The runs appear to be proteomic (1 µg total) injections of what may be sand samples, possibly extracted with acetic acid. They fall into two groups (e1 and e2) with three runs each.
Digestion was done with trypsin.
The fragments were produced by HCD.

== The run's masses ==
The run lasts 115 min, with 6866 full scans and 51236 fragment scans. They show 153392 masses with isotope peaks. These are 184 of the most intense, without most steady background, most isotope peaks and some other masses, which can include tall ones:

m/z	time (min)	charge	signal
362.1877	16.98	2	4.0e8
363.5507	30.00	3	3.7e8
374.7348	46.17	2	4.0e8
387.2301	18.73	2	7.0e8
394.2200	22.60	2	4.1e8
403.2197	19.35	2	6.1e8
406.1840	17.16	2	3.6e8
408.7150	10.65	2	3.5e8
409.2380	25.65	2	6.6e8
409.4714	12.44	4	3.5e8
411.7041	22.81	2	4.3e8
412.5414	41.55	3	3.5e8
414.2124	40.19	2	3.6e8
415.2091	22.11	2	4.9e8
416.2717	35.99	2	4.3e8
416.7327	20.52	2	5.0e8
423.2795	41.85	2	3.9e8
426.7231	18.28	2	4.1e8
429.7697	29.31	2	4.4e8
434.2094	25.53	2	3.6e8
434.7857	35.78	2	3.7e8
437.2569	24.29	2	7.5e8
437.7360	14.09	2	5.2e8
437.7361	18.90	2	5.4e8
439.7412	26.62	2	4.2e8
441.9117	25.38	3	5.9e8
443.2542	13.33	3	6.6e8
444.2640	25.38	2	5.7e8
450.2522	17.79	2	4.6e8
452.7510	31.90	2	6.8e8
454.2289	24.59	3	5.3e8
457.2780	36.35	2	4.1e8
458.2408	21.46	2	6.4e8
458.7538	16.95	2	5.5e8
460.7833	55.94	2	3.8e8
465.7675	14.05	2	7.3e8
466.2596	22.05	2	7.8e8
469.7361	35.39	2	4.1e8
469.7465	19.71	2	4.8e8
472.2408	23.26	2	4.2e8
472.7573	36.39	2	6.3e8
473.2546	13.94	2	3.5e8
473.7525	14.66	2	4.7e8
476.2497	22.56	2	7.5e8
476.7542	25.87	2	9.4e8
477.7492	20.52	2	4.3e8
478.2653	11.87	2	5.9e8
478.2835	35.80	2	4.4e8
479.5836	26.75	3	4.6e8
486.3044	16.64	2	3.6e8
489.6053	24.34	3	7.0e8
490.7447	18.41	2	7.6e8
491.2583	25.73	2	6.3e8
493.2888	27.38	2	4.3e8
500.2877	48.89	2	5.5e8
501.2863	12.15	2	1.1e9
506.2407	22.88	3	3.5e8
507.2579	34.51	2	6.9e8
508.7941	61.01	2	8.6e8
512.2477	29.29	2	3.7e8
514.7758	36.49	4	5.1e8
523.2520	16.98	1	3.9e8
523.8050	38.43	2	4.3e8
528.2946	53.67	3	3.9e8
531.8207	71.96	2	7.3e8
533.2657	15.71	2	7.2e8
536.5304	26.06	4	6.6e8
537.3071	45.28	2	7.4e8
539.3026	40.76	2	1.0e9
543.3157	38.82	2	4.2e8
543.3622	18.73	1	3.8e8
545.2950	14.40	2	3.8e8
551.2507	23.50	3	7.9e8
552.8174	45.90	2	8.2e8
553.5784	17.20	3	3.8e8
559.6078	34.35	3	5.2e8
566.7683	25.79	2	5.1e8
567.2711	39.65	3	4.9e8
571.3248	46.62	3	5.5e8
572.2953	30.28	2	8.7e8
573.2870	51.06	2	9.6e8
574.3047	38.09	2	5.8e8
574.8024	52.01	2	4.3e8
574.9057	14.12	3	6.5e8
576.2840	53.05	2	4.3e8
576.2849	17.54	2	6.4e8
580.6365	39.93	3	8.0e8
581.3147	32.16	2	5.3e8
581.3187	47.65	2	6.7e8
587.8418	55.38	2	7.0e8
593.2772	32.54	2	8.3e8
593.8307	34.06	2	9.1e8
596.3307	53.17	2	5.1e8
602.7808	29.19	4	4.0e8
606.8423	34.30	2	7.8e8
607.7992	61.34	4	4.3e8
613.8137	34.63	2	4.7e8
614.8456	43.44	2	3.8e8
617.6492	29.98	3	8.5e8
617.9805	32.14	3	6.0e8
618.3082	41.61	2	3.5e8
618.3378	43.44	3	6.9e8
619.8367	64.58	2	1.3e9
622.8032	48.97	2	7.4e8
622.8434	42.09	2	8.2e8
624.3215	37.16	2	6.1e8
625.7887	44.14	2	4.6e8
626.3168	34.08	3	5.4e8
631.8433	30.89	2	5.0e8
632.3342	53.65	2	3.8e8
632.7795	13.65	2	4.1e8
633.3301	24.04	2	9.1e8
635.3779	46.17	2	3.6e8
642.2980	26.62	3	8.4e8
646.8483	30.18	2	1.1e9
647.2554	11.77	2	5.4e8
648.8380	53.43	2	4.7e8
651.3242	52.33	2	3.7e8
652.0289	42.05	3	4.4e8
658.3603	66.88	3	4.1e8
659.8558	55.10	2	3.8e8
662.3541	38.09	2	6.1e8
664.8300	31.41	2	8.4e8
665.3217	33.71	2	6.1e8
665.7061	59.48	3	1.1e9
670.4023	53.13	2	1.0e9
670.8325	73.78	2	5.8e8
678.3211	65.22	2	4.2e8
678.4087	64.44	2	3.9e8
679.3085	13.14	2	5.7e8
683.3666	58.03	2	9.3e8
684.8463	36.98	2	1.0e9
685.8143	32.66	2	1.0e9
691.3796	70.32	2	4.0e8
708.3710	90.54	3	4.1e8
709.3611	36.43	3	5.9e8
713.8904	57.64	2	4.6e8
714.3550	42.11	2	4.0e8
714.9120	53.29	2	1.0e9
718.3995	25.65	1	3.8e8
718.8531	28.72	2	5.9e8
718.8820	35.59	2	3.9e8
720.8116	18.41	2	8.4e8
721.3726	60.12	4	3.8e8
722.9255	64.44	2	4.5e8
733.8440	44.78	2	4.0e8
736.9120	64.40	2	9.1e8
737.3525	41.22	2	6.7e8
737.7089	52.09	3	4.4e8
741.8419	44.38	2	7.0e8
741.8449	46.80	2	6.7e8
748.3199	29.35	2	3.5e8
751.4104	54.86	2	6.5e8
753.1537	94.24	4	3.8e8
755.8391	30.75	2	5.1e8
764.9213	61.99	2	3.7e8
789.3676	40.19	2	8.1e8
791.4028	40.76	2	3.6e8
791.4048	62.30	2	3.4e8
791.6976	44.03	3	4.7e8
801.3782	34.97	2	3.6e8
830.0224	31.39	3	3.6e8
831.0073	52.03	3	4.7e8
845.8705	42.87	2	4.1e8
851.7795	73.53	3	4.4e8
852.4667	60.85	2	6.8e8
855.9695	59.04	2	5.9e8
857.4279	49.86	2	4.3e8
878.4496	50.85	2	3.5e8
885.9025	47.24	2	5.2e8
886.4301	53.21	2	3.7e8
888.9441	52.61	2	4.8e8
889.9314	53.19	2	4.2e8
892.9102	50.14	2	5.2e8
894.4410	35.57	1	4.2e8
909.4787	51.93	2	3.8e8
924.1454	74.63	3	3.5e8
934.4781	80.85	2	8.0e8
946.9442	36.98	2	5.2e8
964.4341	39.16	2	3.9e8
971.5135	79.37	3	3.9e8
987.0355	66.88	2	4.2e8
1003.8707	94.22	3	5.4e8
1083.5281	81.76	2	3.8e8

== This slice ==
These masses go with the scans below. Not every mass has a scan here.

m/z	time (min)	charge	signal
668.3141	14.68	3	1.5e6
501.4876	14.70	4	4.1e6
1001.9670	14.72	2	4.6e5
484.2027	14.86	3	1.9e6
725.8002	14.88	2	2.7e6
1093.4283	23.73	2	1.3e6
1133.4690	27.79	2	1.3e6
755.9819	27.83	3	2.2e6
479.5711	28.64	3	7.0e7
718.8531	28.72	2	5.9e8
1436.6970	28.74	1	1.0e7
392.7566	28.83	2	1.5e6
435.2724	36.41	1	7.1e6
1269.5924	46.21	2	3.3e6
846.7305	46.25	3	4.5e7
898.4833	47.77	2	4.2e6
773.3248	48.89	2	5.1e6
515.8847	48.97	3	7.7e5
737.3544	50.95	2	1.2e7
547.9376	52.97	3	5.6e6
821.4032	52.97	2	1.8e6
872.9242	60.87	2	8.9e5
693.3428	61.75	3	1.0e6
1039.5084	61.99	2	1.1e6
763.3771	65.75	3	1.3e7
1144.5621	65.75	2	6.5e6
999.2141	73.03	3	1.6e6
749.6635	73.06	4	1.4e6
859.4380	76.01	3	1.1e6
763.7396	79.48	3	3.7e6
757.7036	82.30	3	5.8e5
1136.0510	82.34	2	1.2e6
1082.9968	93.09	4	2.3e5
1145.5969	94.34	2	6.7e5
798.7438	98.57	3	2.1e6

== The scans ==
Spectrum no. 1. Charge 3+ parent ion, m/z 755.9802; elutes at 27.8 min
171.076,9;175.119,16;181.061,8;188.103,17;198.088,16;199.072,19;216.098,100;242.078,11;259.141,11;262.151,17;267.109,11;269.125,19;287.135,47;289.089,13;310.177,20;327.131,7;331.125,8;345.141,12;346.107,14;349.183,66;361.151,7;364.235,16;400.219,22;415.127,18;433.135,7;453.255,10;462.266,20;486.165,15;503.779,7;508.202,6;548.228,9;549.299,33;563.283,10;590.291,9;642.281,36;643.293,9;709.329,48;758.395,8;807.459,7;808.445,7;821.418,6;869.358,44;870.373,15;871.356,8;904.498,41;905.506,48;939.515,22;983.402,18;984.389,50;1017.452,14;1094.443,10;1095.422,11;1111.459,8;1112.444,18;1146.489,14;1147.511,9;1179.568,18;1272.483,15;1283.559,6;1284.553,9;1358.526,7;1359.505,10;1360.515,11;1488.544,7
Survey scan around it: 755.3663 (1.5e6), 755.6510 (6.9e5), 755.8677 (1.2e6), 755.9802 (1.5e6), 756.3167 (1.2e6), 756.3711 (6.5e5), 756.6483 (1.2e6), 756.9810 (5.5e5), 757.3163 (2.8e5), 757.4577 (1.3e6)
Putative peptide: NTAIYSQESC(cam)QN(deam)C(cam)C(cam)SISSR - good, 90% / NTAIYSQESC(cam)Q(deam)NC(cam)C(cam)SISSR - speculative, 10%
The doubt is over which residue is modified.
Assignments for the leading candidate: y1 = 175.119; a2 = 188.103; b2-H2O = 198.088; b2-NH3 = 199.072; b2 = 216.098; a3 = 259.141; y2 = 262.151; b3-H2O = 269.125; b3 = 287.135; internal-SQE-H2O = 327.131; internal-SQE = 345.141; y3 = 349.183; b4 = 400.219; y4 = 462.266; internal-YSQE = 508.202; y5 = 549.299; b5 = 563.283; y6 = 709.329; y7 = 869.358; y8 = 984.389; y9-H2O = 1094.443; y9-NH3 = 1095.422; y9 = 1112.444; y10 = 1272.483; y11 = 1359.505; y11 13C = 1360.515; y12 = 1488.544

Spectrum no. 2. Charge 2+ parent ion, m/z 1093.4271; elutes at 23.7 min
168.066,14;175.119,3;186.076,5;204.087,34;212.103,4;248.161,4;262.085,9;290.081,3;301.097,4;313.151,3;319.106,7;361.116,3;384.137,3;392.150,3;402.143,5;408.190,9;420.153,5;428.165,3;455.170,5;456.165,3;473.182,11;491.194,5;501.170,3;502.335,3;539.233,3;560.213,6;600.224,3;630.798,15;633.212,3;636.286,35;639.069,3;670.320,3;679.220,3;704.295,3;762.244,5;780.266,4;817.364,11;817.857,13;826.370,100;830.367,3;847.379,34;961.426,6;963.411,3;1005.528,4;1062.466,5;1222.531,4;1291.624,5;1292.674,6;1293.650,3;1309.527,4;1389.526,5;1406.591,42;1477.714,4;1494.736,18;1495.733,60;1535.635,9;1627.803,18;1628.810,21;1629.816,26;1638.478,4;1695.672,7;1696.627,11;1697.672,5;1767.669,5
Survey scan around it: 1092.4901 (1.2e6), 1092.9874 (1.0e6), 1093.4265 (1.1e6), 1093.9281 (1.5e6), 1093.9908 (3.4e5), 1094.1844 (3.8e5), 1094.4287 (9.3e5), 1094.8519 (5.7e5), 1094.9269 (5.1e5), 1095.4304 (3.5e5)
Putative peptide: TC(cam)GTAC(cam)EPSC(cam)TNPNPMC(cam)TK - firm, 99%
Assignments: y2 = 248.161; b2 = 262.085; b3-H2O = 301.097; internal-TNP = 313.151; b3 = 319.106; internal-AC(cam)E = 361.116; b4-H2O = 402.143; y3 = 408.190; b4 = 420.153; b5-H2O = 473.182; b5 = 491.194; y4 = 539.233; internal-PSC(cam)TN = 560.213; internal-PNPMC(cam) = 600.224; b6-H2O = 633.212; y5 = 636.286; b7-H2O = 762.244; b7 = 780.266; y7-NH3 = 830.367; y7 = 847.379; y8 = 961.426; y9 = 1062.466; y11 = 1309.527; y12 = 1406.591; y13 = 1535.635; y14 = 1695.672

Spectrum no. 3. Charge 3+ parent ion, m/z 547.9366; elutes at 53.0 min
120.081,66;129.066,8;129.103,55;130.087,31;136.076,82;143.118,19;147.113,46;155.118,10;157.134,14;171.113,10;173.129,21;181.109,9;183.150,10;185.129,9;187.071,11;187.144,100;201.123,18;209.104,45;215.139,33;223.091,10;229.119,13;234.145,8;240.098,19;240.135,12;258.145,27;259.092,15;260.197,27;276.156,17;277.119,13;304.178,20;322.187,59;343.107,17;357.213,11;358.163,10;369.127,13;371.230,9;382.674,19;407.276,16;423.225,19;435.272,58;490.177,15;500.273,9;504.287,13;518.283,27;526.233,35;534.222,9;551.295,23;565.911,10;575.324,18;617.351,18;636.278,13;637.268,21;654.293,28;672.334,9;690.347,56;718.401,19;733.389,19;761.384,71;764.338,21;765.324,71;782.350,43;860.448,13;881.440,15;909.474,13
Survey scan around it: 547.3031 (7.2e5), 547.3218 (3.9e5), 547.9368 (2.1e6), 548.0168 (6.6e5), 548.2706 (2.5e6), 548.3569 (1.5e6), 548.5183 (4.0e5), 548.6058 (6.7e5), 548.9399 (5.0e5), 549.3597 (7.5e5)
Putative peptide: KVEFADAVQQCFEK - firm, 99%
Assignments: immonium F = 120.081; y1-H2O = 129.103; y1-NH3 = 130.087; internal-AV-CO = 143.118; y1 = 147.113; internal-AV = 171.113; internal-AD = 187.071; internal-VE-CO = 201.123; internal-VE = 229.119; y2-H2O = 258.145; y2 = 276.156; internal-EF = 277.119; b3 = 357.213; y6-H2O++ = 382.674; y3 = 423.225; b4 = 504.287; y4 = 526.233; b5 = 575.324; y5-H2O = 636.278; y5-NH3 = 637.268; y5 = 654.293; b6-H2O = 672.334; b6 = 690.347; a7 = 733.389; b7 = 761.384; y6-H2O = 764.338; y6-NH3 = 765.324; y6 = 782.350; b8 = 860.448

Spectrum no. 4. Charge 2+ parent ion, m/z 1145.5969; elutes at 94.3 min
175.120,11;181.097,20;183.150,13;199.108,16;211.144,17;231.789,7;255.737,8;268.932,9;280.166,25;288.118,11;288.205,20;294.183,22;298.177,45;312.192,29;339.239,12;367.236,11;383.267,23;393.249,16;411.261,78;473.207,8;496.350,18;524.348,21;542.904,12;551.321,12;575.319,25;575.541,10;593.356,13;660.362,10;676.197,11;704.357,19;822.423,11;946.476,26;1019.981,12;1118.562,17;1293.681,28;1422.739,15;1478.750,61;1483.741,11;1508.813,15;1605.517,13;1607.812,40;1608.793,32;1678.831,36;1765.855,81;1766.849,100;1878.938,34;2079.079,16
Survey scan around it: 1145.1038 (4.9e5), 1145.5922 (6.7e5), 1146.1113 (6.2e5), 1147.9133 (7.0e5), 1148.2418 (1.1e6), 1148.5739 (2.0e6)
Putative peptide: IPTVISAEGQFSLELEGTELR with an M+1 precursor - good, 90%
Assignments: y1 = 175.120; internal-PT-H2O = 181.097; a2 = 183.150; internal-PT = 199.108; b2 = 211.144; internal-PTV-H2O = 280.166; internal-SAE = 288.118; y2 = 288.205; b3-H2O = 294.183; internal-PTV = 298.177; b3 = 312.192; a4 = 383.267; b4-H2O = 393.249; b4 = 411.261; a5 = 496.350; b5 = 524.348; y5 = 575.319; b6-H2O = 593.356; y6 = 704.357; y8 = 946.476; y11 = 1293.681; y13 = 1478.750; y14 = 1607.812; y15 = 1678.831; y16 = 1765.855; y16 13C = 1766.849; y17 = 1878.938; y19 = 2079.079

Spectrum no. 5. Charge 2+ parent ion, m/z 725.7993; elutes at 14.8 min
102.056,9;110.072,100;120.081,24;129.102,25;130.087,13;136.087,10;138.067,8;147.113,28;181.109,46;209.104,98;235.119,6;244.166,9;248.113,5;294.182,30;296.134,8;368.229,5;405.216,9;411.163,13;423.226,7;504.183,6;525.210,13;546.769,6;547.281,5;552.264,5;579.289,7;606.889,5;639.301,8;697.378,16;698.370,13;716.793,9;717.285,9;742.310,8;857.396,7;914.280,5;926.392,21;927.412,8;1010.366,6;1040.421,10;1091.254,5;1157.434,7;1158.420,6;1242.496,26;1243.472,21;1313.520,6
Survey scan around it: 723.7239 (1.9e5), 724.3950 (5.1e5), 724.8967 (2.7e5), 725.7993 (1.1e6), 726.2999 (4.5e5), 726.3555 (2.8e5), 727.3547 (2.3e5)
Putative peptide: HASDNPSCSEEFK - firm, 99%
Assignments: immonium E = 102.056; immonium H = 110.072; immonium F = 120.081; y1-H2O = 129.102; y1-NH3 = 130.087; y1 = 147.113; a2 = 181.109; b2 = 209.104; y2 = 294.182; b3 = 296.134; y3-H2O = 405.216; b4 = 411.163; y3 = 423.226; b5 = 525.210; y4 = 552.264; y5 = 639.301; parent-H2O++ = 716.793; parent-NH3++ = 717.285; y6 = 742.310; y8 = 926.392; b10-H2O = 1010.366; y9 = 1040.421; b11 = 1157.434; y11 = 1242.496; y12 = 1313.520

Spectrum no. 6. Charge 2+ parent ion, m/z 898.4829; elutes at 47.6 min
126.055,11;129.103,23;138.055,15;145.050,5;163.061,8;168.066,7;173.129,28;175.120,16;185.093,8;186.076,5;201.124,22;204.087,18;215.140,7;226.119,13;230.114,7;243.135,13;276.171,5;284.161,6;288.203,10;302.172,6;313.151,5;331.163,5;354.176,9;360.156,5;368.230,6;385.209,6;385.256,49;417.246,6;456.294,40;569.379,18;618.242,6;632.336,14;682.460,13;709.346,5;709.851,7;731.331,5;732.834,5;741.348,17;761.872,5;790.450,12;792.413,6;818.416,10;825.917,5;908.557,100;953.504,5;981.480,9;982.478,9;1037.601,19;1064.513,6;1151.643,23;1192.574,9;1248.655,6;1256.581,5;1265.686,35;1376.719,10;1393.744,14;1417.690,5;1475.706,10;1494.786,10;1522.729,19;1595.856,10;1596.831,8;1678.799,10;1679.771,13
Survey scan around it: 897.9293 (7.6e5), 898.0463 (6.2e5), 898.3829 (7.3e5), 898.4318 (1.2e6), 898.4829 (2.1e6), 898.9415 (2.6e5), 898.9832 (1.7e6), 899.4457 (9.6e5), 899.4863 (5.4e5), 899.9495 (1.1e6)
Putative peptide: TVTTQNNEPELLAPLR - firm, 99%
Assignments: a2 = 173.129; y1 = 175.120; b2 = 201.124; internal-EL-CO = 215.140; internal-TQ = 230.114; internal-EL = 243.135; b3-H2O = 284.161; y2 = 288.203; b3 = 302.172; internal-TTQ-H2O = 313.151; internal-TTQ = 331.163; y3-NH3 = 368.230; b4-H2O = 385.209; y3 = 385.256; y4 = 456.294; y5 = 569.379; y6 = 682.460; b7-H2O = 741.348; y8 = 908.557; y9 = 1037.601; y10 = 1151.643; y11-NH3 = 1248.655; y11 = 1265.686; y12-NH3 = 1376.719; y12 = 1393.744; y13 = 1494.786

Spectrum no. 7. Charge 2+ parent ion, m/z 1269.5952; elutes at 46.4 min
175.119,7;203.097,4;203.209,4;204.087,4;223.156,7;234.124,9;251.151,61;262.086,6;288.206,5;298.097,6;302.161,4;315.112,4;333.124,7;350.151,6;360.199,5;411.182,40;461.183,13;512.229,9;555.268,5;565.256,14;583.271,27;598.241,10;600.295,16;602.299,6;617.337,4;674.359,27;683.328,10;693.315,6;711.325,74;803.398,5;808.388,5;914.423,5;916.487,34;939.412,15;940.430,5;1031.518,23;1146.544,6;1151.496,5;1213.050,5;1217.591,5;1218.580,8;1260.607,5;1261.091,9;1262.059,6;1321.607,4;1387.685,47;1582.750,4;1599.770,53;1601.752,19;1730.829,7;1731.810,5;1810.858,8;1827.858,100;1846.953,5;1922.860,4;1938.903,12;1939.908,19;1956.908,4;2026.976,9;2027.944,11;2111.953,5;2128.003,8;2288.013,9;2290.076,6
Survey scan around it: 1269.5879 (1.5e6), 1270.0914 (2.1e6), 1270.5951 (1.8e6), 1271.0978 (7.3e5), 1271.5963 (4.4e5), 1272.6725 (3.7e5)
Putative peptide: LHC(cam)TAQPMPDGLADDIEGGTVNAR - firm, 99%
Assignments: y1 = 175.119; a2 = 223.156; b2 = 251.151; internal-C(cam)T = 262.086; internal-HC(cam) = 298.097; internal-C(cam)TA-H2O = 315.112; internal-C(cam)TA = 333.124; y3 = 360.199; b3 = 411.182; internal-C(cam)TAQ = 461.183; b4 = 512.229; a5 = 555.268; b5-H2O = 565.256; b5 = 583.271; y12-H2O++ = 600.295; y6 = 617.337; y7 = 674.359; a6 = 683.328; b6-H2O = 693.315; b6 = 711.325; y8 = 803.398; b7 = 808.388; y18++ = 914.423; y9 = 916.487; b8 = 939.412; y10 = 1031.518; y11 = 1146.544; b10 = 1151.496; y23++ = 1213.050; y12 = 1217.591; parent-NH3++ = 1261.091; b12 = 1321.607; y14 = 1387.685; y16-NH3 = 1582.750; y16 = 1599.770; y17 = 1730.829; y18-NH3 = 1810.858; y18 = 1827.858; y19-NH3 = 1938.903; y19-NH3 13C = 1939.908; y20 = 2026.976; y21 = 2128.003; y22 = 2288.013

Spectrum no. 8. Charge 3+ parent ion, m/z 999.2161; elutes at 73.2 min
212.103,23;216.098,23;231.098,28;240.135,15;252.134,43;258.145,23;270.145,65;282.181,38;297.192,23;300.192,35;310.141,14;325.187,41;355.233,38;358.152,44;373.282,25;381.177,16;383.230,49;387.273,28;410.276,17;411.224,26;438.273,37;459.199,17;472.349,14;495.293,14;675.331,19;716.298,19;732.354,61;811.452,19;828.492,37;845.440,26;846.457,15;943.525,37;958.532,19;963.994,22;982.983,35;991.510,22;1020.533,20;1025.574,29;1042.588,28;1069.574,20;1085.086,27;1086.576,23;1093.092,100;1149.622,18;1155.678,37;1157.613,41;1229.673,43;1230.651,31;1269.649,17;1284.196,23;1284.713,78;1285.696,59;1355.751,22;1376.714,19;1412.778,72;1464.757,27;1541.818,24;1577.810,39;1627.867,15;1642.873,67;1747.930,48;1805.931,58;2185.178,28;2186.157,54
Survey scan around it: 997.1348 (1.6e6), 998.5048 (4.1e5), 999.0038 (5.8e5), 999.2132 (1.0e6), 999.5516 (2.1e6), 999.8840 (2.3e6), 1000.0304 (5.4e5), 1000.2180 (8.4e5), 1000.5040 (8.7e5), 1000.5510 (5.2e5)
Putative peptide: VVTEPTALPGGLIGINSFGFGGSNTHVILK - good, 90%
Assignments: internal-PGG = 212.103; internal-PTA-H2O = 252.134; internal-PTA = 270.145; b3-H2O = 282.181; b3 = 300.192; internal-LPGG = 325.187; y3 = 373.282; internal-PTAL = 383.230; b4-H2O = 411.224; internal-PGGLI = 438.273; y4 = 472.349; internal-PGGLIG = 495.293; b8 = 811.452; y10 = 1025.574; y22++ = 1093.092; y23++ = 1149.622; y12 = 1229.673; y26++ = 1284.196; y15 = 1577.810; y17 = 1747.930; y22 = 2185.178

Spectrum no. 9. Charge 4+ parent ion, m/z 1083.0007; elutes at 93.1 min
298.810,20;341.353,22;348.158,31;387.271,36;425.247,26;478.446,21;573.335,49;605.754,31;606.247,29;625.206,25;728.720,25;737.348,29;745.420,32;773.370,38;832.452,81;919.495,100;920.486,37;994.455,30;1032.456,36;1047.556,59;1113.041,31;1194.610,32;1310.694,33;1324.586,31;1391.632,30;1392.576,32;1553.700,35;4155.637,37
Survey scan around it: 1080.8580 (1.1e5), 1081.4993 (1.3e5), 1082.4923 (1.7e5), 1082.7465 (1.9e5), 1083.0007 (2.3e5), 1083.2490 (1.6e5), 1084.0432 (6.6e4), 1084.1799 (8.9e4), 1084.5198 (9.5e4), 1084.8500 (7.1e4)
Putative peptide: AQDVHGNENNMINIQDSDFAVFEALDEDFQSSTAGEVLR with an M+3 precursor - fair, 80%
Assignments: internal-FEA = 348.158; y3 = 387.271; y5 = 573.335; b11++ = 605.754; y7 = 745.420; y8 = 832.452; y9 = 919.495; y10 = 1047.556; y11 = 1194.610; y24++ = 1324.586; y14 = 1553.700

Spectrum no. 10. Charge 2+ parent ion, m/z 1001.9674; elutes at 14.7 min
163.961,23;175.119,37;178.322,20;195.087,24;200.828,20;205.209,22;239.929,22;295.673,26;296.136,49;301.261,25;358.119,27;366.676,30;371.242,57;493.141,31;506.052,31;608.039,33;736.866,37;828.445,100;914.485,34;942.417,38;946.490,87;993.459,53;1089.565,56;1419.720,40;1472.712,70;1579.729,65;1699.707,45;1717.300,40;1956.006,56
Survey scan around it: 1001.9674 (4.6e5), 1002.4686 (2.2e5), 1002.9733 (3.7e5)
Putative peptide: TGHQC(cam)SMSTGKPTC(cam)VPVR - good, 90%
Assignments: y1 = 175.119; b3 = 296.136; y3 = 371.242; y7 = 828.445; parent-NH3++ = 993.459; y13 = 1419.720; y14 = 1579.729

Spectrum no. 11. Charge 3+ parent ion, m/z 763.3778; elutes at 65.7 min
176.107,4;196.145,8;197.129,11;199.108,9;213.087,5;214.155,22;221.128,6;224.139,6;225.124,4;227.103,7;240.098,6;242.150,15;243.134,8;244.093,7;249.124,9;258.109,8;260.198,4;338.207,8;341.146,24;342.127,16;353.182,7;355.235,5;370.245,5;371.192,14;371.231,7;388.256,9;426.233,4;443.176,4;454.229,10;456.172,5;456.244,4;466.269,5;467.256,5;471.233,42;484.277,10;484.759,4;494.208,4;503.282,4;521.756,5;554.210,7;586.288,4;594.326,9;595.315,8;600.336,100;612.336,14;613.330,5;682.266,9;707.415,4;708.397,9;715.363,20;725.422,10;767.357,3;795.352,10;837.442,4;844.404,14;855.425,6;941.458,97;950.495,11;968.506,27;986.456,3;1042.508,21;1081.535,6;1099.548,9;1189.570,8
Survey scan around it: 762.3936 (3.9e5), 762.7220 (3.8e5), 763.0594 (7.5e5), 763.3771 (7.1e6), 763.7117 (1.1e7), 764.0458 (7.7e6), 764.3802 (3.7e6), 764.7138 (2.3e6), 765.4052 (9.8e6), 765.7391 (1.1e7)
Putative peptide: QIIEQIEGGMFTPEDPDQLK - firm, 99%
Assignments: internal-TP = 199.108; internal-DP = 213.087; a2 = 214.155; internal-FT-CO = 221.128; b2-H2O = 224.139; b2-NH3 = 225.124; internal-PE = 227.103; internal-EQ-H2O = 240.098; b2 = 242.150; internal-IE = 243.134; internal-DQ = 244.093; internal-FT = 249.124; internal-EQ = 258.109; y2 = 260.198; b3-NH3 = 338.207; internal-PDQ = 341.146; internal-PED = 342.127; internal-IEQ-H2O = 353.182; b3 = 355.235; y3-H2O = 370.245; internal-IEQ = 371.192; y3-NH3 = 371.231; y3 = 388.256; internal-TPED = 443.176; internal-PDQL = 454.229; internal-DPDQ = 456.172; b4-H2O = 466.269; y8++ = 471.233; b4 = 484.277; y4 = 503.282; y9++ = 521.756; internal-PEDPD = 554.210; y10-H2O++ = 586.288; b5-H2O = 594.326; b5-NH3 = 595.315; y5 = 600.336; b5 = 612.336; internal-PEDPDQ = 682.266; b6-H2O = 707.415; b6-NH3 = 708.397; y6 = 715.363; b6 = 725.422; b7-NH3 = 837.442; y7 = 844.404; y8 = 941.458; b9-H2O = 950.495; b9 = 968.506; y9 = 1042.508; b10-H2O = 1081.535; b10 = 1099.548; y10 = 1189.570

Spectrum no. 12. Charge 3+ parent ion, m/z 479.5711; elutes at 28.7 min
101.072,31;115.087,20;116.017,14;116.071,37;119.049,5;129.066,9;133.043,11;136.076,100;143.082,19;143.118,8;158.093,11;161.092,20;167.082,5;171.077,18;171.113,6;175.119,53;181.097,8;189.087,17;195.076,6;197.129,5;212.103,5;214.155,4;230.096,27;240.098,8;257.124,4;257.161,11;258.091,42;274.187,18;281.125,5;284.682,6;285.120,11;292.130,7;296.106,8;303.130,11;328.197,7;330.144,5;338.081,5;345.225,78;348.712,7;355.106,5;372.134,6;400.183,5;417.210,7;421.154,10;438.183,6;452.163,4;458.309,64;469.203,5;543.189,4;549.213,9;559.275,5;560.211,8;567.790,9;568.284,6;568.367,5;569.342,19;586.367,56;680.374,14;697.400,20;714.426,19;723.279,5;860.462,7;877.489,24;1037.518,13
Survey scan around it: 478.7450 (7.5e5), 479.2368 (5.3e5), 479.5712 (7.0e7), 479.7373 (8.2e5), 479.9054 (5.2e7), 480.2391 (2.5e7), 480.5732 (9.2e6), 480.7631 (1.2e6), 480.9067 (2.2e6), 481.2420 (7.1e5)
Putative peptide: STNPC(cam)YQQLAVR - firm, 99%
Assignments: immonium Q = 101.072; immonium C(cam) = 133.043; immonium Y = 136.076; internal-AV-CO = 143.118; y1-NH3 = 158.093; a2 = 161.092; b2-H2O = 171.077; internal-AV = 171.113; y1 = 175.119; b2 = 189.087; internal-NP = 212.103; internal-PC(cam)-CO = 230.096; internal-QQ = 257.124; y2-NH3 = 257.161; internal-PC(cam) = 258.091; y2 = 274.187; b3-H2O = 285.120; internal-YQ = 292.130; b3 = 303.130; y3-NH3 = 328.197; y3 = 345.225; internal-NPC(cam) = 372.134; b4 = 400.183; internal-PC(cam)Y = 421.154; internal-C(cam)YQ = 452.163; y4 = 458.309; b5-NH3 = 543.189; internal-PC(cam)YQ = 549.213; y9-NH3++ = 559.275; b5 = 560.211; y9++ = 567.790; y5-NH3 = 569.342; y5 = 586.367; y6-NH3 = 697.400; y6 = 714.426; b6 = 723.279; y7-NH3 = 860.462; y7 = 877.489; y8 = 1037.518

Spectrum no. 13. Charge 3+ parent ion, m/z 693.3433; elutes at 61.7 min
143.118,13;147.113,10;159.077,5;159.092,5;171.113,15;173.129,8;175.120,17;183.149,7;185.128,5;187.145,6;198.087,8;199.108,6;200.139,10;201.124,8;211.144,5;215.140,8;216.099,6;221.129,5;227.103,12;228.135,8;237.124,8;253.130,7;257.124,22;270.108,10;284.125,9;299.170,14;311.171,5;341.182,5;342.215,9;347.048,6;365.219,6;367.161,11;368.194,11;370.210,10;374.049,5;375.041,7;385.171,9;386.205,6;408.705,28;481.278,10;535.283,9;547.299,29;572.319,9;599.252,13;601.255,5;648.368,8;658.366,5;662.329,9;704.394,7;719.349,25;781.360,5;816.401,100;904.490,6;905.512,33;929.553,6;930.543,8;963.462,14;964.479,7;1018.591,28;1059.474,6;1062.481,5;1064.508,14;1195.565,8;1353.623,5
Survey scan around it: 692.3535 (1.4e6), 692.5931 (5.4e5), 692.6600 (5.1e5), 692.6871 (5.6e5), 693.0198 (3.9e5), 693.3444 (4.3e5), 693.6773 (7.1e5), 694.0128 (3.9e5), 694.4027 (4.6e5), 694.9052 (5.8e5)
Putative peptide: AVQSLPEGTMTFPGDVSWR - firm, 99%
Assignments: a2 = 143.118; internal-GT = 159.077; immonium W = 159.092; b2 = 171.113; internal-SL-CO = 173.129; y1 = 175.120; internal-LP-CO = 183.149; internal-QS-H2O = 198.087; internal-PE-CO = 199.108; internal-VQ-CO = 200.139; internal-SL = 201.124; internal-LP = 211.144; internal-QS = 216.099; internal-PE = 227.103; internal-VQ = 228.135; internal-PGD = 270.108; internal-PEG = 284.125; b3 = 299.170; b4-H2O = 368.194; internal-PEGT = 385.171; b4 = 386.205; y7++ = 408.705; b5-H2O = 481.278; y4 = 547.299; y5 = 662.329; y6 = 719.349; y14-H2O++ = 781.360; y7 = 816.401; y8 = 963.462; y9 = 1064.508; y10 = 1195.565; y12 = 1353.623

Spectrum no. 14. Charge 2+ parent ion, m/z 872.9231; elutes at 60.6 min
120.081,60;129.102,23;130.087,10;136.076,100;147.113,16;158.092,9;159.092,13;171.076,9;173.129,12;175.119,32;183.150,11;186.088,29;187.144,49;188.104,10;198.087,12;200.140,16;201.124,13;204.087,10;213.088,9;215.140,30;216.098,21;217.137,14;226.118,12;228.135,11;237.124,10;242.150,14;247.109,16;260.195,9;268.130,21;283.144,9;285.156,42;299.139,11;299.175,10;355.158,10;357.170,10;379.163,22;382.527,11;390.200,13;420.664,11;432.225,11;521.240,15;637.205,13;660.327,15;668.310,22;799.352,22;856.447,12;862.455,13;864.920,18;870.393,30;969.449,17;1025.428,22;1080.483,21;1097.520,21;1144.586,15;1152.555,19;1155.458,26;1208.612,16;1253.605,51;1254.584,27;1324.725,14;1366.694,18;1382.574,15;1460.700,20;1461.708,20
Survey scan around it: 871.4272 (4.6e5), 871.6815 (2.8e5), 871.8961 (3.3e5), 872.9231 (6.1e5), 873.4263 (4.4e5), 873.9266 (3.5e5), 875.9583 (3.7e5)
Putative peptide: QGVYTVQVAMFMNEK - firm, 99%
Assignments: immonium F = 120.081; y1-H2O = 129.102; y1-NH3 = 130.087; immonium Y = 136.076; y1 = 147.113; a2 = 158.092; b2 = 186.088; b3-NH3 = 268.130; b3 = 285.156; internal-QVA = 299.175; y3 = 390.200; y4 = 521.240; y5 = 668.310; y6 = 799.352; y7 = 870.393; y8 = 969.449; y9-NH3 = 1080.483; y9 = 1097.520; y12 = 1460.700; y12 13C = 1461.708

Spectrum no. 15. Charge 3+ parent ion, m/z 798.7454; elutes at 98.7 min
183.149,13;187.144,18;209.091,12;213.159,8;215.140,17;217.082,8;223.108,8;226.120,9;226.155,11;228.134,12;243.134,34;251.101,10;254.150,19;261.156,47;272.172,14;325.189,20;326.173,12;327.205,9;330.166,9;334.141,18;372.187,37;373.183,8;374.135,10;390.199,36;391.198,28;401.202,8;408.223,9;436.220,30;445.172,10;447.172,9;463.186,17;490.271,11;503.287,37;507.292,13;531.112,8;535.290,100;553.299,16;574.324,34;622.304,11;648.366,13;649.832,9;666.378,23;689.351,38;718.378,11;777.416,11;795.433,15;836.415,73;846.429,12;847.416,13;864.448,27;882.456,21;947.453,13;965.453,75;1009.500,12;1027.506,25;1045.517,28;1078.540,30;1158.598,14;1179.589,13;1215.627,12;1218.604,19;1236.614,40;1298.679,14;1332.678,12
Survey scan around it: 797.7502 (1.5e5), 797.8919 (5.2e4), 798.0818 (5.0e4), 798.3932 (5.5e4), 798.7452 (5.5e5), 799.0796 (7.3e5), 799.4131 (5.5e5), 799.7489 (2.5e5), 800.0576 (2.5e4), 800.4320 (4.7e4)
Putative peptide: EPLNVLESYLGTLEFDAIENK - firm, 99%
Assignments: internal-TL-CO = 187.144; b2-H2O = 209.091; internal-VL = 213.159; internal-TL = 215.140; internal-ES = 217.082; internal-SY-CO = 223.108; internal-LN = 228.134; internal-LE = 243.134; internal-SY = 251.101; y2 = 261.156; internal-PLN = 325.189; internal-LNV = 327.205; internal-LES = 330.166; internal-FDA = 334.141; y3-H2O = 372.187; y3 = 390.199; internal-GTLE = 401.202; b4-H2O = 436.220; internal-EFDA = 463.186; y4 = 503.287; b5-H2O = 535.290; b5 = 553.299; y5 = 574.324; b6-H2O = 648.366; b6 = 666.378; y6 = 689.351; b7-H2O = 777.416; b7 = 795.433; y7 = 836.415; b8-H2O = 864.448; b8 = 882.456; y8-H2O = 947.453; y8 = 965.453; b9-H2O = 1027.506; b9 = 1045.517; y9 = 1078.540; b10 = 1158.598; y10 = 1179.589; b11 = 1215.627; y11-H2O = 1218.604; y11 = 1236.614; b12-H2O = 1298.679; y12-NH3 = 1332.678

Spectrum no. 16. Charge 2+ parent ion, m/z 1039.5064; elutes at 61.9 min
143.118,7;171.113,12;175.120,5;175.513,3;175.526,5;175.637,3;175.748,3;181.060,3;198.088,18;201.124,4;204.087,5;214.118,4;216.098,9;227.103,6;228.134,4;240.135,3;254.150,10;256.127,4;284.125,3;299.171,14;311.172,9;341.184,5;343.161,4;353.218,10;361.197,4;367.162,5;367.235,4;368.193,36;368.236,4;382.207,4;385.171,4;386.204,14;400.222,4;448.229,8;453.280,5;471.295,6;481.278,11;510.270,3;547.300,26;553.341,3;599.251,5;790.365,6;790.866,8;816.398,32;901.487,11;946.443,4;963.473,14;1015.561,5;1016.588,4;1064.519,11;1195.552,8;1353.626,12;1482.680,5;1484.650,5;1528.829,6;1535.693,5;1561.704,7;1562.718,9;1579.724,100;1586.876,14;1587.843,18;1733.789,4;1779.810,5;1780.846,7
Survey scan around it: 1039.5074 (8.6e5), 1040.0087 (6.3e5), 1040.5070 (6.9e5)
Same neutral mass as scan 13, in a different charge state and at about the same time. Recurring here: scan 13's b4, y1, y4, y7, y8, y9, y10 and y12.
Putative peptide: AVQSLPEGTMTFPGDVSWR - firm, 99%
Assignments: a2 = 143.118; b2 = 171.113; y1 = 175.120; internal-QS-H2O = 198.088; internal-SL = 201.124; internal-QS = 216.098; internal-PE = 227.103; internal-VQ = 228.134; internal-PEG = 284.125; b3 = 299.171; y2 = 361.197; b4-H2O = 368.193; internal-PEGT = 385.171; b4 = 386.204; y3 = 448.229; b5-H2O = 481.278; y4 = 547.300; y14++ = 790.365; y14++ 13C = 790.866; y7 = 816.398; y8-NH3 = 946.443; y8 = 963.473; y9 = 1064.519; y10 = 1195.552; y12 = 1353.626; y13 = 1482.680; y14-H2O = 1561.704; y14-NH3 = 1562.718; y14 = 1579.724; y16 = 1779.810

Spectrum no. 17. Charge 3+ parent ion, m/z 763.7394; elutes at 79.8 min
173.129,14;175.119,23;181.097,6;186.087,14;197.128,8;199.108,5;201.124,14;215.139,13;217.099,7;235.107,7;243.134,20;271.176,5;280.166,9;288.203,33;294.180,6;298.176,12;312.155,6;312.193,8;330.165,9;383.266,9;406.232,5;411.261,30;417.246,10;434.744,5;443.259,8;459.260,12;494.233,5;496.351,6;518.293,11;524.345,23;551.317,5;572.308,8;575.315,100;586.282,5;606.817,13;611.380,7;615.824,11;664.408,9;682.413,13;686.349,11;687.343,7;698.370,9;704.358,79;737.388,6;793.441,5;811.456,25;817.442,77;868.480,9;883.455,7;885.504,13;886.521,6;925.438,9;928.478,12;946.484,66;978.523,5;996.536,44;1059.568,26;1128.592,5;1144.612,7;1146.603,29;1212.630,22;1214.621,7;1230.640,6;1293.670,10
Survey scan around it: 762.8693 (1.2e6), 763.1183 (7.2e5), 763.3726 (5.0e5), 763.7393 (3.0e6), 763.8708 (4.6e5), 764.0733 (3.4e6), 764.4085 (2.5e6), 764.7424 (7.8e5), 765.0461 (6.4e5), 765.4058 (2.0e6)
Putative peptide: IPTVISAEGQFSLELEGTELR - good, 95%
Assignments: internal-TV-CO = 173.129; y1 = 175.119; internal-PT-H2O = 181.097; internal-GQ = 186.087; internal-PT = 199.108; internal-TV = 201.124; internal-LE-CO = 215.139; internal-FS-H2O = 217.099; internal-FS = 235.107; internal-LE = 243.134; y2-NH3 = 271.176; internal-PTV-H2O = 280.166; y2 = 288.203; b3-H2O = 294.180; internal-PTV = 298.176; internal-SLE-H2O = 312.155; b3 = 312.193; internal-SLE = 330.165; a4 = 383.266; b4 = 411.261; y3 = 417.246; a5 = 496.351; y4 = 518.293; b5 = 524.345; y5 = 575.315; b6 = 611.380; b7-H2O = 664.408; b7 = 682.413; y6-H2O = 686.349; y6 = 704.358; b8-H2O = 793.441; b8 = 811.456; y7 = 817.442; b9 = 868.480; y8-H2O = 928.478; y8 = 946.484; b10-H2O = 978.523; b10 = 996.536; y9 = 1059.568; y10-H2O = 1128.592; y10 = 1146.603; b12-H2O = 1212.630; b12 = 1230.640; y11 = 1293.670

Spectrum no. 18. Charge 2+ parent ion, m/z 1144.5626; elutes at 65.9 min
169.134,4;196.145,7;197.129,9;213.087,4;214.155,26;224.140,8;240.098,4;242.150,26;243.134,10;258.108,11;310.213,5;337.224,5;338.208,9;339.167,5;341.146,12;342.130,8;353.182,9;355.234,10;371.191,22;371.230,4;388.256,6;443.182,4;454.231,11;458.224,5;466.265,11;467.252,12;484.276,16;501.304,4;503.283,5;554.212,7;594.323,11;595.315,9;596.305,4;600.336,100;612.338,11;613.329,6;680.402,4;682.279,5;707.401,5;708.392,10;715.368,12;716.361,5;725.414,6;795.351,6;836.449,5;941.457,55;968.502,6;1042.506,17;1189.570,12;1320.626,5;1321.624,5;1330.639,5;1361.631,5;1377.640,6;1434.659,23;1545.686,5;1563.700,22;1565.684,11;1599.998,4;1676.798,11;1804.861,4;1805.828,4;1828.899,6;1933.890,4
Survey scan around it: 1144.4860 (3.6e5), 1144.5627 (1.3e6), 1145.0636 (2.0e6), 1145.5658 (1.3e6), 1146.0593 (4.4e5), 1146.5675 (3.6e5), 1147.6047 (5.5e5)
The same neutral mass as scan 11, at another charge and at about the same time. The peaks in common include scan 11's b9, y3, y4, y5, y6, y8, y9 and y10.
Putative peptide: QIIEQIEGGMFTPEDPDQLK - firm, 99%
Assignments: internal-DP = 213.087; a2 = 214.155; b2-H2O = 224.140; internal-EQ-H2O = 240.098; b2 = 242.150; internal-IE = 243.134; internal-EQ = 258.108; b3-H2O = 337.224; b3-NH3 = 338.208; internal-PDQ = 341.146; internal-PED = 342.130; internal-IEQ-H2O = 353.182; b3 = 355.234; internal-IEQ = 371.191; y3-NH3 = 371.230; y3 = 388.256; internal-PDQL = 454.231; b4-H2O = 466.265; b4-NH3 = 467.252; b4 = 484.276; y4 = 503.283; internal-PEDPD = 554.212; b5-H2O = 594.323; b5-NH3 = 595.315; y5 = 600.336; b5 = 612.338; b6-NH3 = 708.392; y6 = 715.368; b6 = 725.414; b7-H2O = 836.449; y8 = 941.457; b9 = 968.502; y9 = 1042.506; y10 = 1189.570; y11 = 1320.626; y11 13C = 1321.624; b12-NH3 = 1330.639; y12 = 1377.640; y13 = 1434.659; y14-H2O = 1545.686; y14 = 1563.700; y15 = 1676.798; y16 = 1804.861; y17 = 1933.890

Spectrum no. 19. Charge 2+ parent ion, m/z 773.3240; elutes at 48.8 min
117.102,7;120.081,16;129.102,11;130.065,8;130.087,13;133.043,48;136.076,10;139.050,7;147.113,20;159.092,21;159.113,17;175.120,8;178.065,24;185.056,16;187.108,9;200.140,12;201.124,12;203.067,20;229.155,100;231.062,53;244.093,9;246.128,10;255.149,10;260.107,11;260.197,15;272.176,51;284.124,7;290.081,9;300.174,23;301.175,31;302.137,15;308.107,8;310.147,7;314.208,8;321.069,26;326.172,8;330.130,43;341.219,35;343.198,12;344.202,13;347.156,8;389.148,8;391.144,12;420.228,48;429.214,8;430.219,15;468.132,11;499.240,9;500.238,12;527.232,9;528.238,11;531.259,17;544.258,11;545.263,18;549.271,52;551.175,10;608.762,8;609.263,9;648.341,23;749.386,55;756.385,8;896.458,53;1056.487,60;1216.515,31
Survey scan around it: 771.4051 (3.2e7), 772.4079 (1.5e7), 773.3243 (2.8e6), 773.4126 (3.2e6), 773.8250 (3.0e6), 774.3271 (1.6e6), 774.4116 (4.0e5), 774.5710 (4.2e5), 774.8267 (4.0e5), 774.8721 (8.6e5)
Putative peptide: DDVC(cam)C(cam)FTVEC(cam)LK - firm, 99%
Assignments: immonium F = 120.081; y1-H2O = 129.102; y1-NH3 = 130.087; immonium C(cam) = 133.043; y1 = 147.113; internal-TV = 201.124; a2 = 203.067; b2 = 231.062; internal-VC(cam) = 260.107; y2 = 260.197; internal-EC(cam) = 290.081; a3 = 302.137; internal-C(cam)F = 308.107; internal-C(cam)C(cam) = 321.069; b3 = 330.130; internal-VEC(cam) = 389.148; y3 = 420.228; y4-H2O = 531.259; y4 = 549.271; y9++ = 608.762; y9++ 13C = 609.263; y5 = 648.341; y6 = 749.386; y7 = 896.458; y8 = 1056.487; y9 = 1216.515

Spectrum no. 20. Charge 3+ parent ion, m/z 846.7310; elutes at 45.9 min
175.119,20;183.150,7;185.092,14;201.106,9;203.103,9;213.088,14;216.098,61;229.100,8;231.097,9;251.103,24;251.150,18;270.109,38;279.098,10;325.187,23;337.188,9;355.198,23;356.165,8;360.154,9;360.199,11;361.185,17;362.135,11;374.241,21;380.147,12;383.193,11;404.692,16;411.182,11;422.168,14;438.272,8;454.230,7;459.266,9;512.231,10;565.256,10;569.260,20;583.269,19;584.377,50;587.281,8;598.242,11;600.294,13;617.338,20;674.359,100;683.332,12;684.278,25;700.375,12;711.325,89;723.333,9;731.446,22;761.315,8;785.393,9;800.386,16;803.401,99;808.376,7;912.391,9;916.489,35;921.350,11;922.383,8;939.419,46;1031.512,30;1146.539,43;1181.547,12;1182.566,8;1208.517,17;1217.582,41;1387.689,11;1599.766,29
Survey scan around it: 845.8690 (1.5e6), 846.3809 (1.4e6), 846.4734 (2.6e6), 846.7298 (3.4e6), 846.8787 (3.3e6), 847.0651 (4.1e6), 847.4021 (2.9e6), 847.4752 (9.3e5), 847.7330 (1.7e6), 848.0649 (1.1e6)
The same neutral mass as scan 7, in a different charge state. Shared peaks include scan 7's y7, y8, y9, y10, y11, y12, y14 and y16.
Putative peptide: LHC(cam)TAQPMPDGLADDIEGGTVNAR - firm, 99%
Assignments: y1 = 175.119; internal-PD-CO = 185.092; internal-PM-CO = 201.106; internal-PD = 213.088; internal-GGT = 216.098; internal-PM = 229.100; b2 = 251.150; internal-PDG = 270.109; b6++ = 356.165; y3 = 360.199; internal-PDGL = 383.193; b7++ = 404.692; b3 = 411.182; internal-PDGLA = 454.230; y4 = 459.266; b4 = 512.231; b5-H2O = 565.256; internal-PDGLAD = 569.260; b5 = 583.269; y12-H2O++ = 600.294; y6 = 617.338; y7 = 674.359; a6 = 683.332; b6 = 711.325; y8-H2O = 785.393; y16++ = 800.386; y8 = 803.401; b7 = 808.376; y9 = 916.489; b8-NH3 = 922.383; b8 = 939.419; y10 = 1031.512; y11 = 1146.539; b11 = 1208.517; y12 = 1217.582; y14 = 1387.689; y16 = 1599.766

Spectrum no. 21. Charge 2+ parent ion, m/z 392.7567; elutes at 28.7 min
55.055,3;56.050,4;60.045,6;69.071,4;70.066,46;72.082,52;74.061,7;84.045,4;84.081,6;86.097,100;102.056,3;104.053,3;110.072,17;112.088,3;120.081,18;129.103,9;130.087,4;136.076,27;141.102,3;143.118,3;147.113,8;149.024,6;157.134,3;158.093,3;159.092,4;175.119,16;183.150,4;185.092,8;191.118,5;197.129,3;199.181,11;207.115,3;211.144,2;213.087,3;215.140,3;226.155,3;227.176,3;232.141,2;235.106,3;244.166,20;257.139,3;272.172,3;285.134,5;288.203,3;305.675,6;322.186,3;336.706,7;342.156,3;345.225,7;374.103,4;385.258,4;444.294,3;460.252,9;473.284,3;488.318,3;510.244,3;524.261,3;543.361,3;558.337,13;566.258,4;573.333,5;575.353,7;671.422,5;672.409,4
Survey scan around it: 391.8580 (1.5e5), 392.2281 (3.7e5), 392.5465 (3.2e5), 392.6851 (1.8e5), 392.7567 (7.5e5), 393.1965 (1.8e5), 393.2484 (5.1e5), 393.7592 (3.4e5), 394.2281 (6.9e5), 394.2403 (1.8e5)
Putative peptide: ILNGVIR - good, 95%
Assignments: immonium V = 72.082; immonium L/I = 86.097; immonium R-NH3 = 112.088; y1-NH3 = 158.093; y1 = 175.119; a2 = 199.181; b2 = 227.176; y2 = 288.203; y4 = 444.294; y5 = 558.337; y6 = 671.422

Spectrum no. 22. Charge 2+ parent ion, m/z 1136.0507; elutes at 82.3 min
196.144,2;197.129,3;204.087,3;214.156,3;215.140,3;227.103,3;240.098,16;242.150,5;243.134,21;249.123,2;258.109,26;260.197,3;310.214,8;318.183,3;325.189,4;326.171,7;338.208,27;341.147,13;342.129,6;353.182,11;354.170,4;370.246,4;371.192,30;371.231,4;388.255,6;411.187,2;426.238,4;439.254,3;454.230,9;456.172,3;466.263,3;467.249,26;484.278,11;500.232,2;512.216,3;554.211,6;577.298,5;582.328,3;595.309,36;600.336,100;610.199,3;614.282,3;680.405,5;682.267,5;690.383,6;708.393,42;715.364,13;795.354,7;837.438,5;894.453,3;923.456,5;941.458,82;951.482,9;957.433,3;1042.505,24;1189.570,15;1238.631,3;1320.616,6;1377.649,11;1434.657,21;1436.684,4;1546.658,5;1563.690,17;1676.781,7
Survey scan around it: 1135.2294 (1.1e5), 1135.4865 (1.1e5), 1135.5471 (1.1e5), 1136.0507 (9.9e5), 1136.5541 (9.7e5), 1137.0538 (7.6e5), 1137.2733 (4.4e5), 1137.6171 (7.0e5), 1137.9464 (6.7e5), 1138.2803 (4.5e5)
Compared with scan 18, the neutral mass is about 17.02 Da lighter. Shared peaks include that scan's y8, y9, y10, y11, y12, y13, y14 and y15. Shifted by that mass: scan 18's b3 to 338.208, b4 to 467.249, b5 to 595.309, b6 to 708.393, b9 to 951.482.
Putative peptide: (pyro)-QIIEQIEGGMFTPEDPDQLK - firm, 99%
Assignments: a2 = 197.129; internal-QI-CO = 214.156; internal-IE-CO = 215.140; internal-PE = 227.103; internal-EQ-H2O = 240.098; internal-QI = 242.150; internal-IE = 243.134; internal-FT = 249.123; internal-EQ = 258.109; y2 = 260.197; a3 = 310.214; b3 = 338.208; internal-PDQ = 341.147; internal-PED = 342.129; internal-IEQ-H2O = 353.182; y3-H2O = 370.246; internal-IEQ = 371.192; y3-NH3 = 371.231; y3 = 388.255; a4 = 439.254; internal-PDQL = 454.230; internal-DPDQ = 456.172; b4 = 467.249; internal-IIEQ = 484.278; internal-EQIE = 500.232; internal-PEDPD = 554.211; b5-H2O = 577.298; y5-H2O = 582.328; b5 = 595.309; y5 = 600.336; internal-PEDPDQ = 682.267; b6-H2O = 690.383; b6 = 708.393; y6 = 715.364; b7 = 837.438; b8 = 894.453; y8-H2O = 923.456; y8 = 941.458; b9 = 951.482; y9 = 1042.505; y10 = 1189.570; y11 = 1320.616; y12 = 1377.649; y13 = 1434.657; y14 = 1563.690; y15 = 1676.781

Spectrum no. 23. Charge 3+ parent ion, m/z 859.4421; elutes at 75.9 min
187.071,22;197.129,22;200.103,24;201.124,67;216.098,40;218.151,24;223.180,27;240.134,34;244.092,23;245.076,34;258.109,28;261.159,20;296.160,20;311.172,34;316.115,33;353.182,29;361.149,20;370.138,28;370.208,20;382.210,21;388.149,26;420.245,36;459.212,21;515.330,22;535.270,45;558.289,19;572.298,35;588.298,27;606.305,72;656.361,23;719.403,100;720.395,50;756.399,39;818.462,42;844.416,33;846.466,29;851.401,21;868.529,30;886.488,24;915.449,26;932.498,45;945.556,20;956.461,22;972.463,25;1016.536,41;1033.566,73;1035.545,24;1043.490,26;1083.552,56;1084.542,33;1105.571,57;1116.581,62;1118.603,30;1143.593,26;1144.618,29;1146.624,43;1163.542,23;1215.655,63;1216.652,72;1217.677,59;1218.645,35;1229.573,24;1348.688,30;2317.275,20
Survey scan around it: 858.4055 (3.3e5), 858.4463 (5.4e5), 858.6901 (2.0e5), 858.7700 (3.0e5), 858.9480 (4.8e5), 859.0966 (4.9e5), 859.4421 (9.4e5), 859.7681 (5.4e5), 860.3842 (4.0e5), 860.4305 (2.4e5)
Putative peptide: QALGLSGESEAADEALTNVLADTTAK with an M+1 precursor - good, 90%
Assignments: b2 = 200.103; y2-NH3 = 201.124; y2 = 218.151; internal-AAD = 258.109; b3-NH3 = 296.160; internal-ADE = 316.115; b4-NH3 = 353.182; b4 = 370.208; y4 = 420.245; y5 = 535.270; y6-H2O = 588.298; y6 = 606.305; y7 = 719.403; b8 = 756.399; y8 = 818.462; y9 = 932.498; b10 = 972.463; y10-NH3 = 1016.536; y10 = 1033.566; b11 = 1043.490; y11 = 1146.624; y12 = 1217.677; b13 = 1229.573

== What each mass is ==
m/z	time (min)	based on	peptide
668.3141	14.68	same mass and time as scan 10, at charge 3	TGHQC(cam)SMSTGKPTC(cam)VPVR
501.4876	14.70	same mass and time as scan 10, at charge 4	TGHQC(cam)SMSTGKPTC(cam)VPVR
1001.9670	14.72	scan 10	TGHQC(cam)SMSTGKPTC(cam)VPVR
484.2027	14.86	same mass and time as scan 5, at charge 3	HASDNPSCSEEFK
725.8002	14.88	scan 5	HASDNPSCSEEFK
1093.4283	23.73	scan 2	TC(cam)GTAC(cam)EPSC(cam)TNPNPMC(cam)TK
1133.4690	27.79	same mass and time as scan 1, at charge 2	NTAIYSQESC(cam)QN(deam)C(cam)C(cam)SISSR (site uncertain)
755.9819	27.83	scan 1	NTAIYSQESC(cam)QN(deam)C(cam)C(cam)SISSR (site uncertain)
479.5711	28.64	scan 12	STNPC(cam)YQQLAVR
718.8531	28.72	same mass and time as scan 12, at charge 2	STNPC(cam)YQQLAVR
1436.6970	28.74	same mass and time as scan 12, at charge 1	STNPC(cam)YQQLAVR
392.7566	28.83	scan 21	ILNGVIR
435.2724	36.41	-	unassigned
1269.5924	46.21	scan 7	LHC(cam)TAQPMPDGLADDIEGGTVNAR
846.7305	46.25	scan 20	LHC(cam)TAQPMPDGLADDIEGGTVNAR
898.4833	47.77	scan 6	TVTTQNNEPELLAPLR
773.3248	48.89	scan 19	DDVC(cam)C(cam)FTVEC(cam)LK
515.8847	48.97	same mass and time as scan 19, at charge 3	DDVC(cam)C(cam)FTVEC(cam)LK
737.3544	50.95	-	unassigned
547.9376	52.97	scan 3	KVEFADAVQQCFEK
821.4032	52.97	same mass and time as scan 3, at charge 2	KVEFADAVQQCFEK
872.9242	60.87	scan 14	QGVYTVQVAMFMNEK
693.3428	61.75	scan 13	AVQSLPEGTMTFPGDVSWR
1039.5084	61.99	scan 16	AVQSLPEGTMTFPGDVSWR
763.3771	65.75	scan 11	QIIEQIEGGMFTPEDPDQLK
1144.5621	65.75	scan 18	QIIEQIEGGMFTPEDPDQLK
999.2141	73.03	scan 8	VVTEPTALPGGLIGINSFGFGGSNTHVILK
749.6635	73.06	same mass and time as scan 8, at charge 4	VVTEPTALPGGLIGINSFGFGGSNTHVILK
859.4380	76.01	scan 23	QALGLSGESEAADEALTNVLADTTAK with an M+1 precursor
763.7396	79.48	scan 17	IPTVISAEGQFSLELEGTELR
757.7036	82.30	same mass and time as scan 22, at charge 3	(pyro)-QIIEQIEGGMFTPEDPDQLK
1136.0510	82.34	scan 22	(pyro)-QIIEQIEGGMFTPEDPDQLK
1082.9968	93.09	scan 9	AQDVHGNENNMINIQDSDFAVFEALDEDFQSSTAGEVLR with an M+3 precursor (uncertain)
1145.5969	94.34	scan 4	IPTVISAEGQFSLELEGTELR with an M+1 precursor
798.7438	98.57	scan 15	EPLNVLESYLGTLEFDAIENK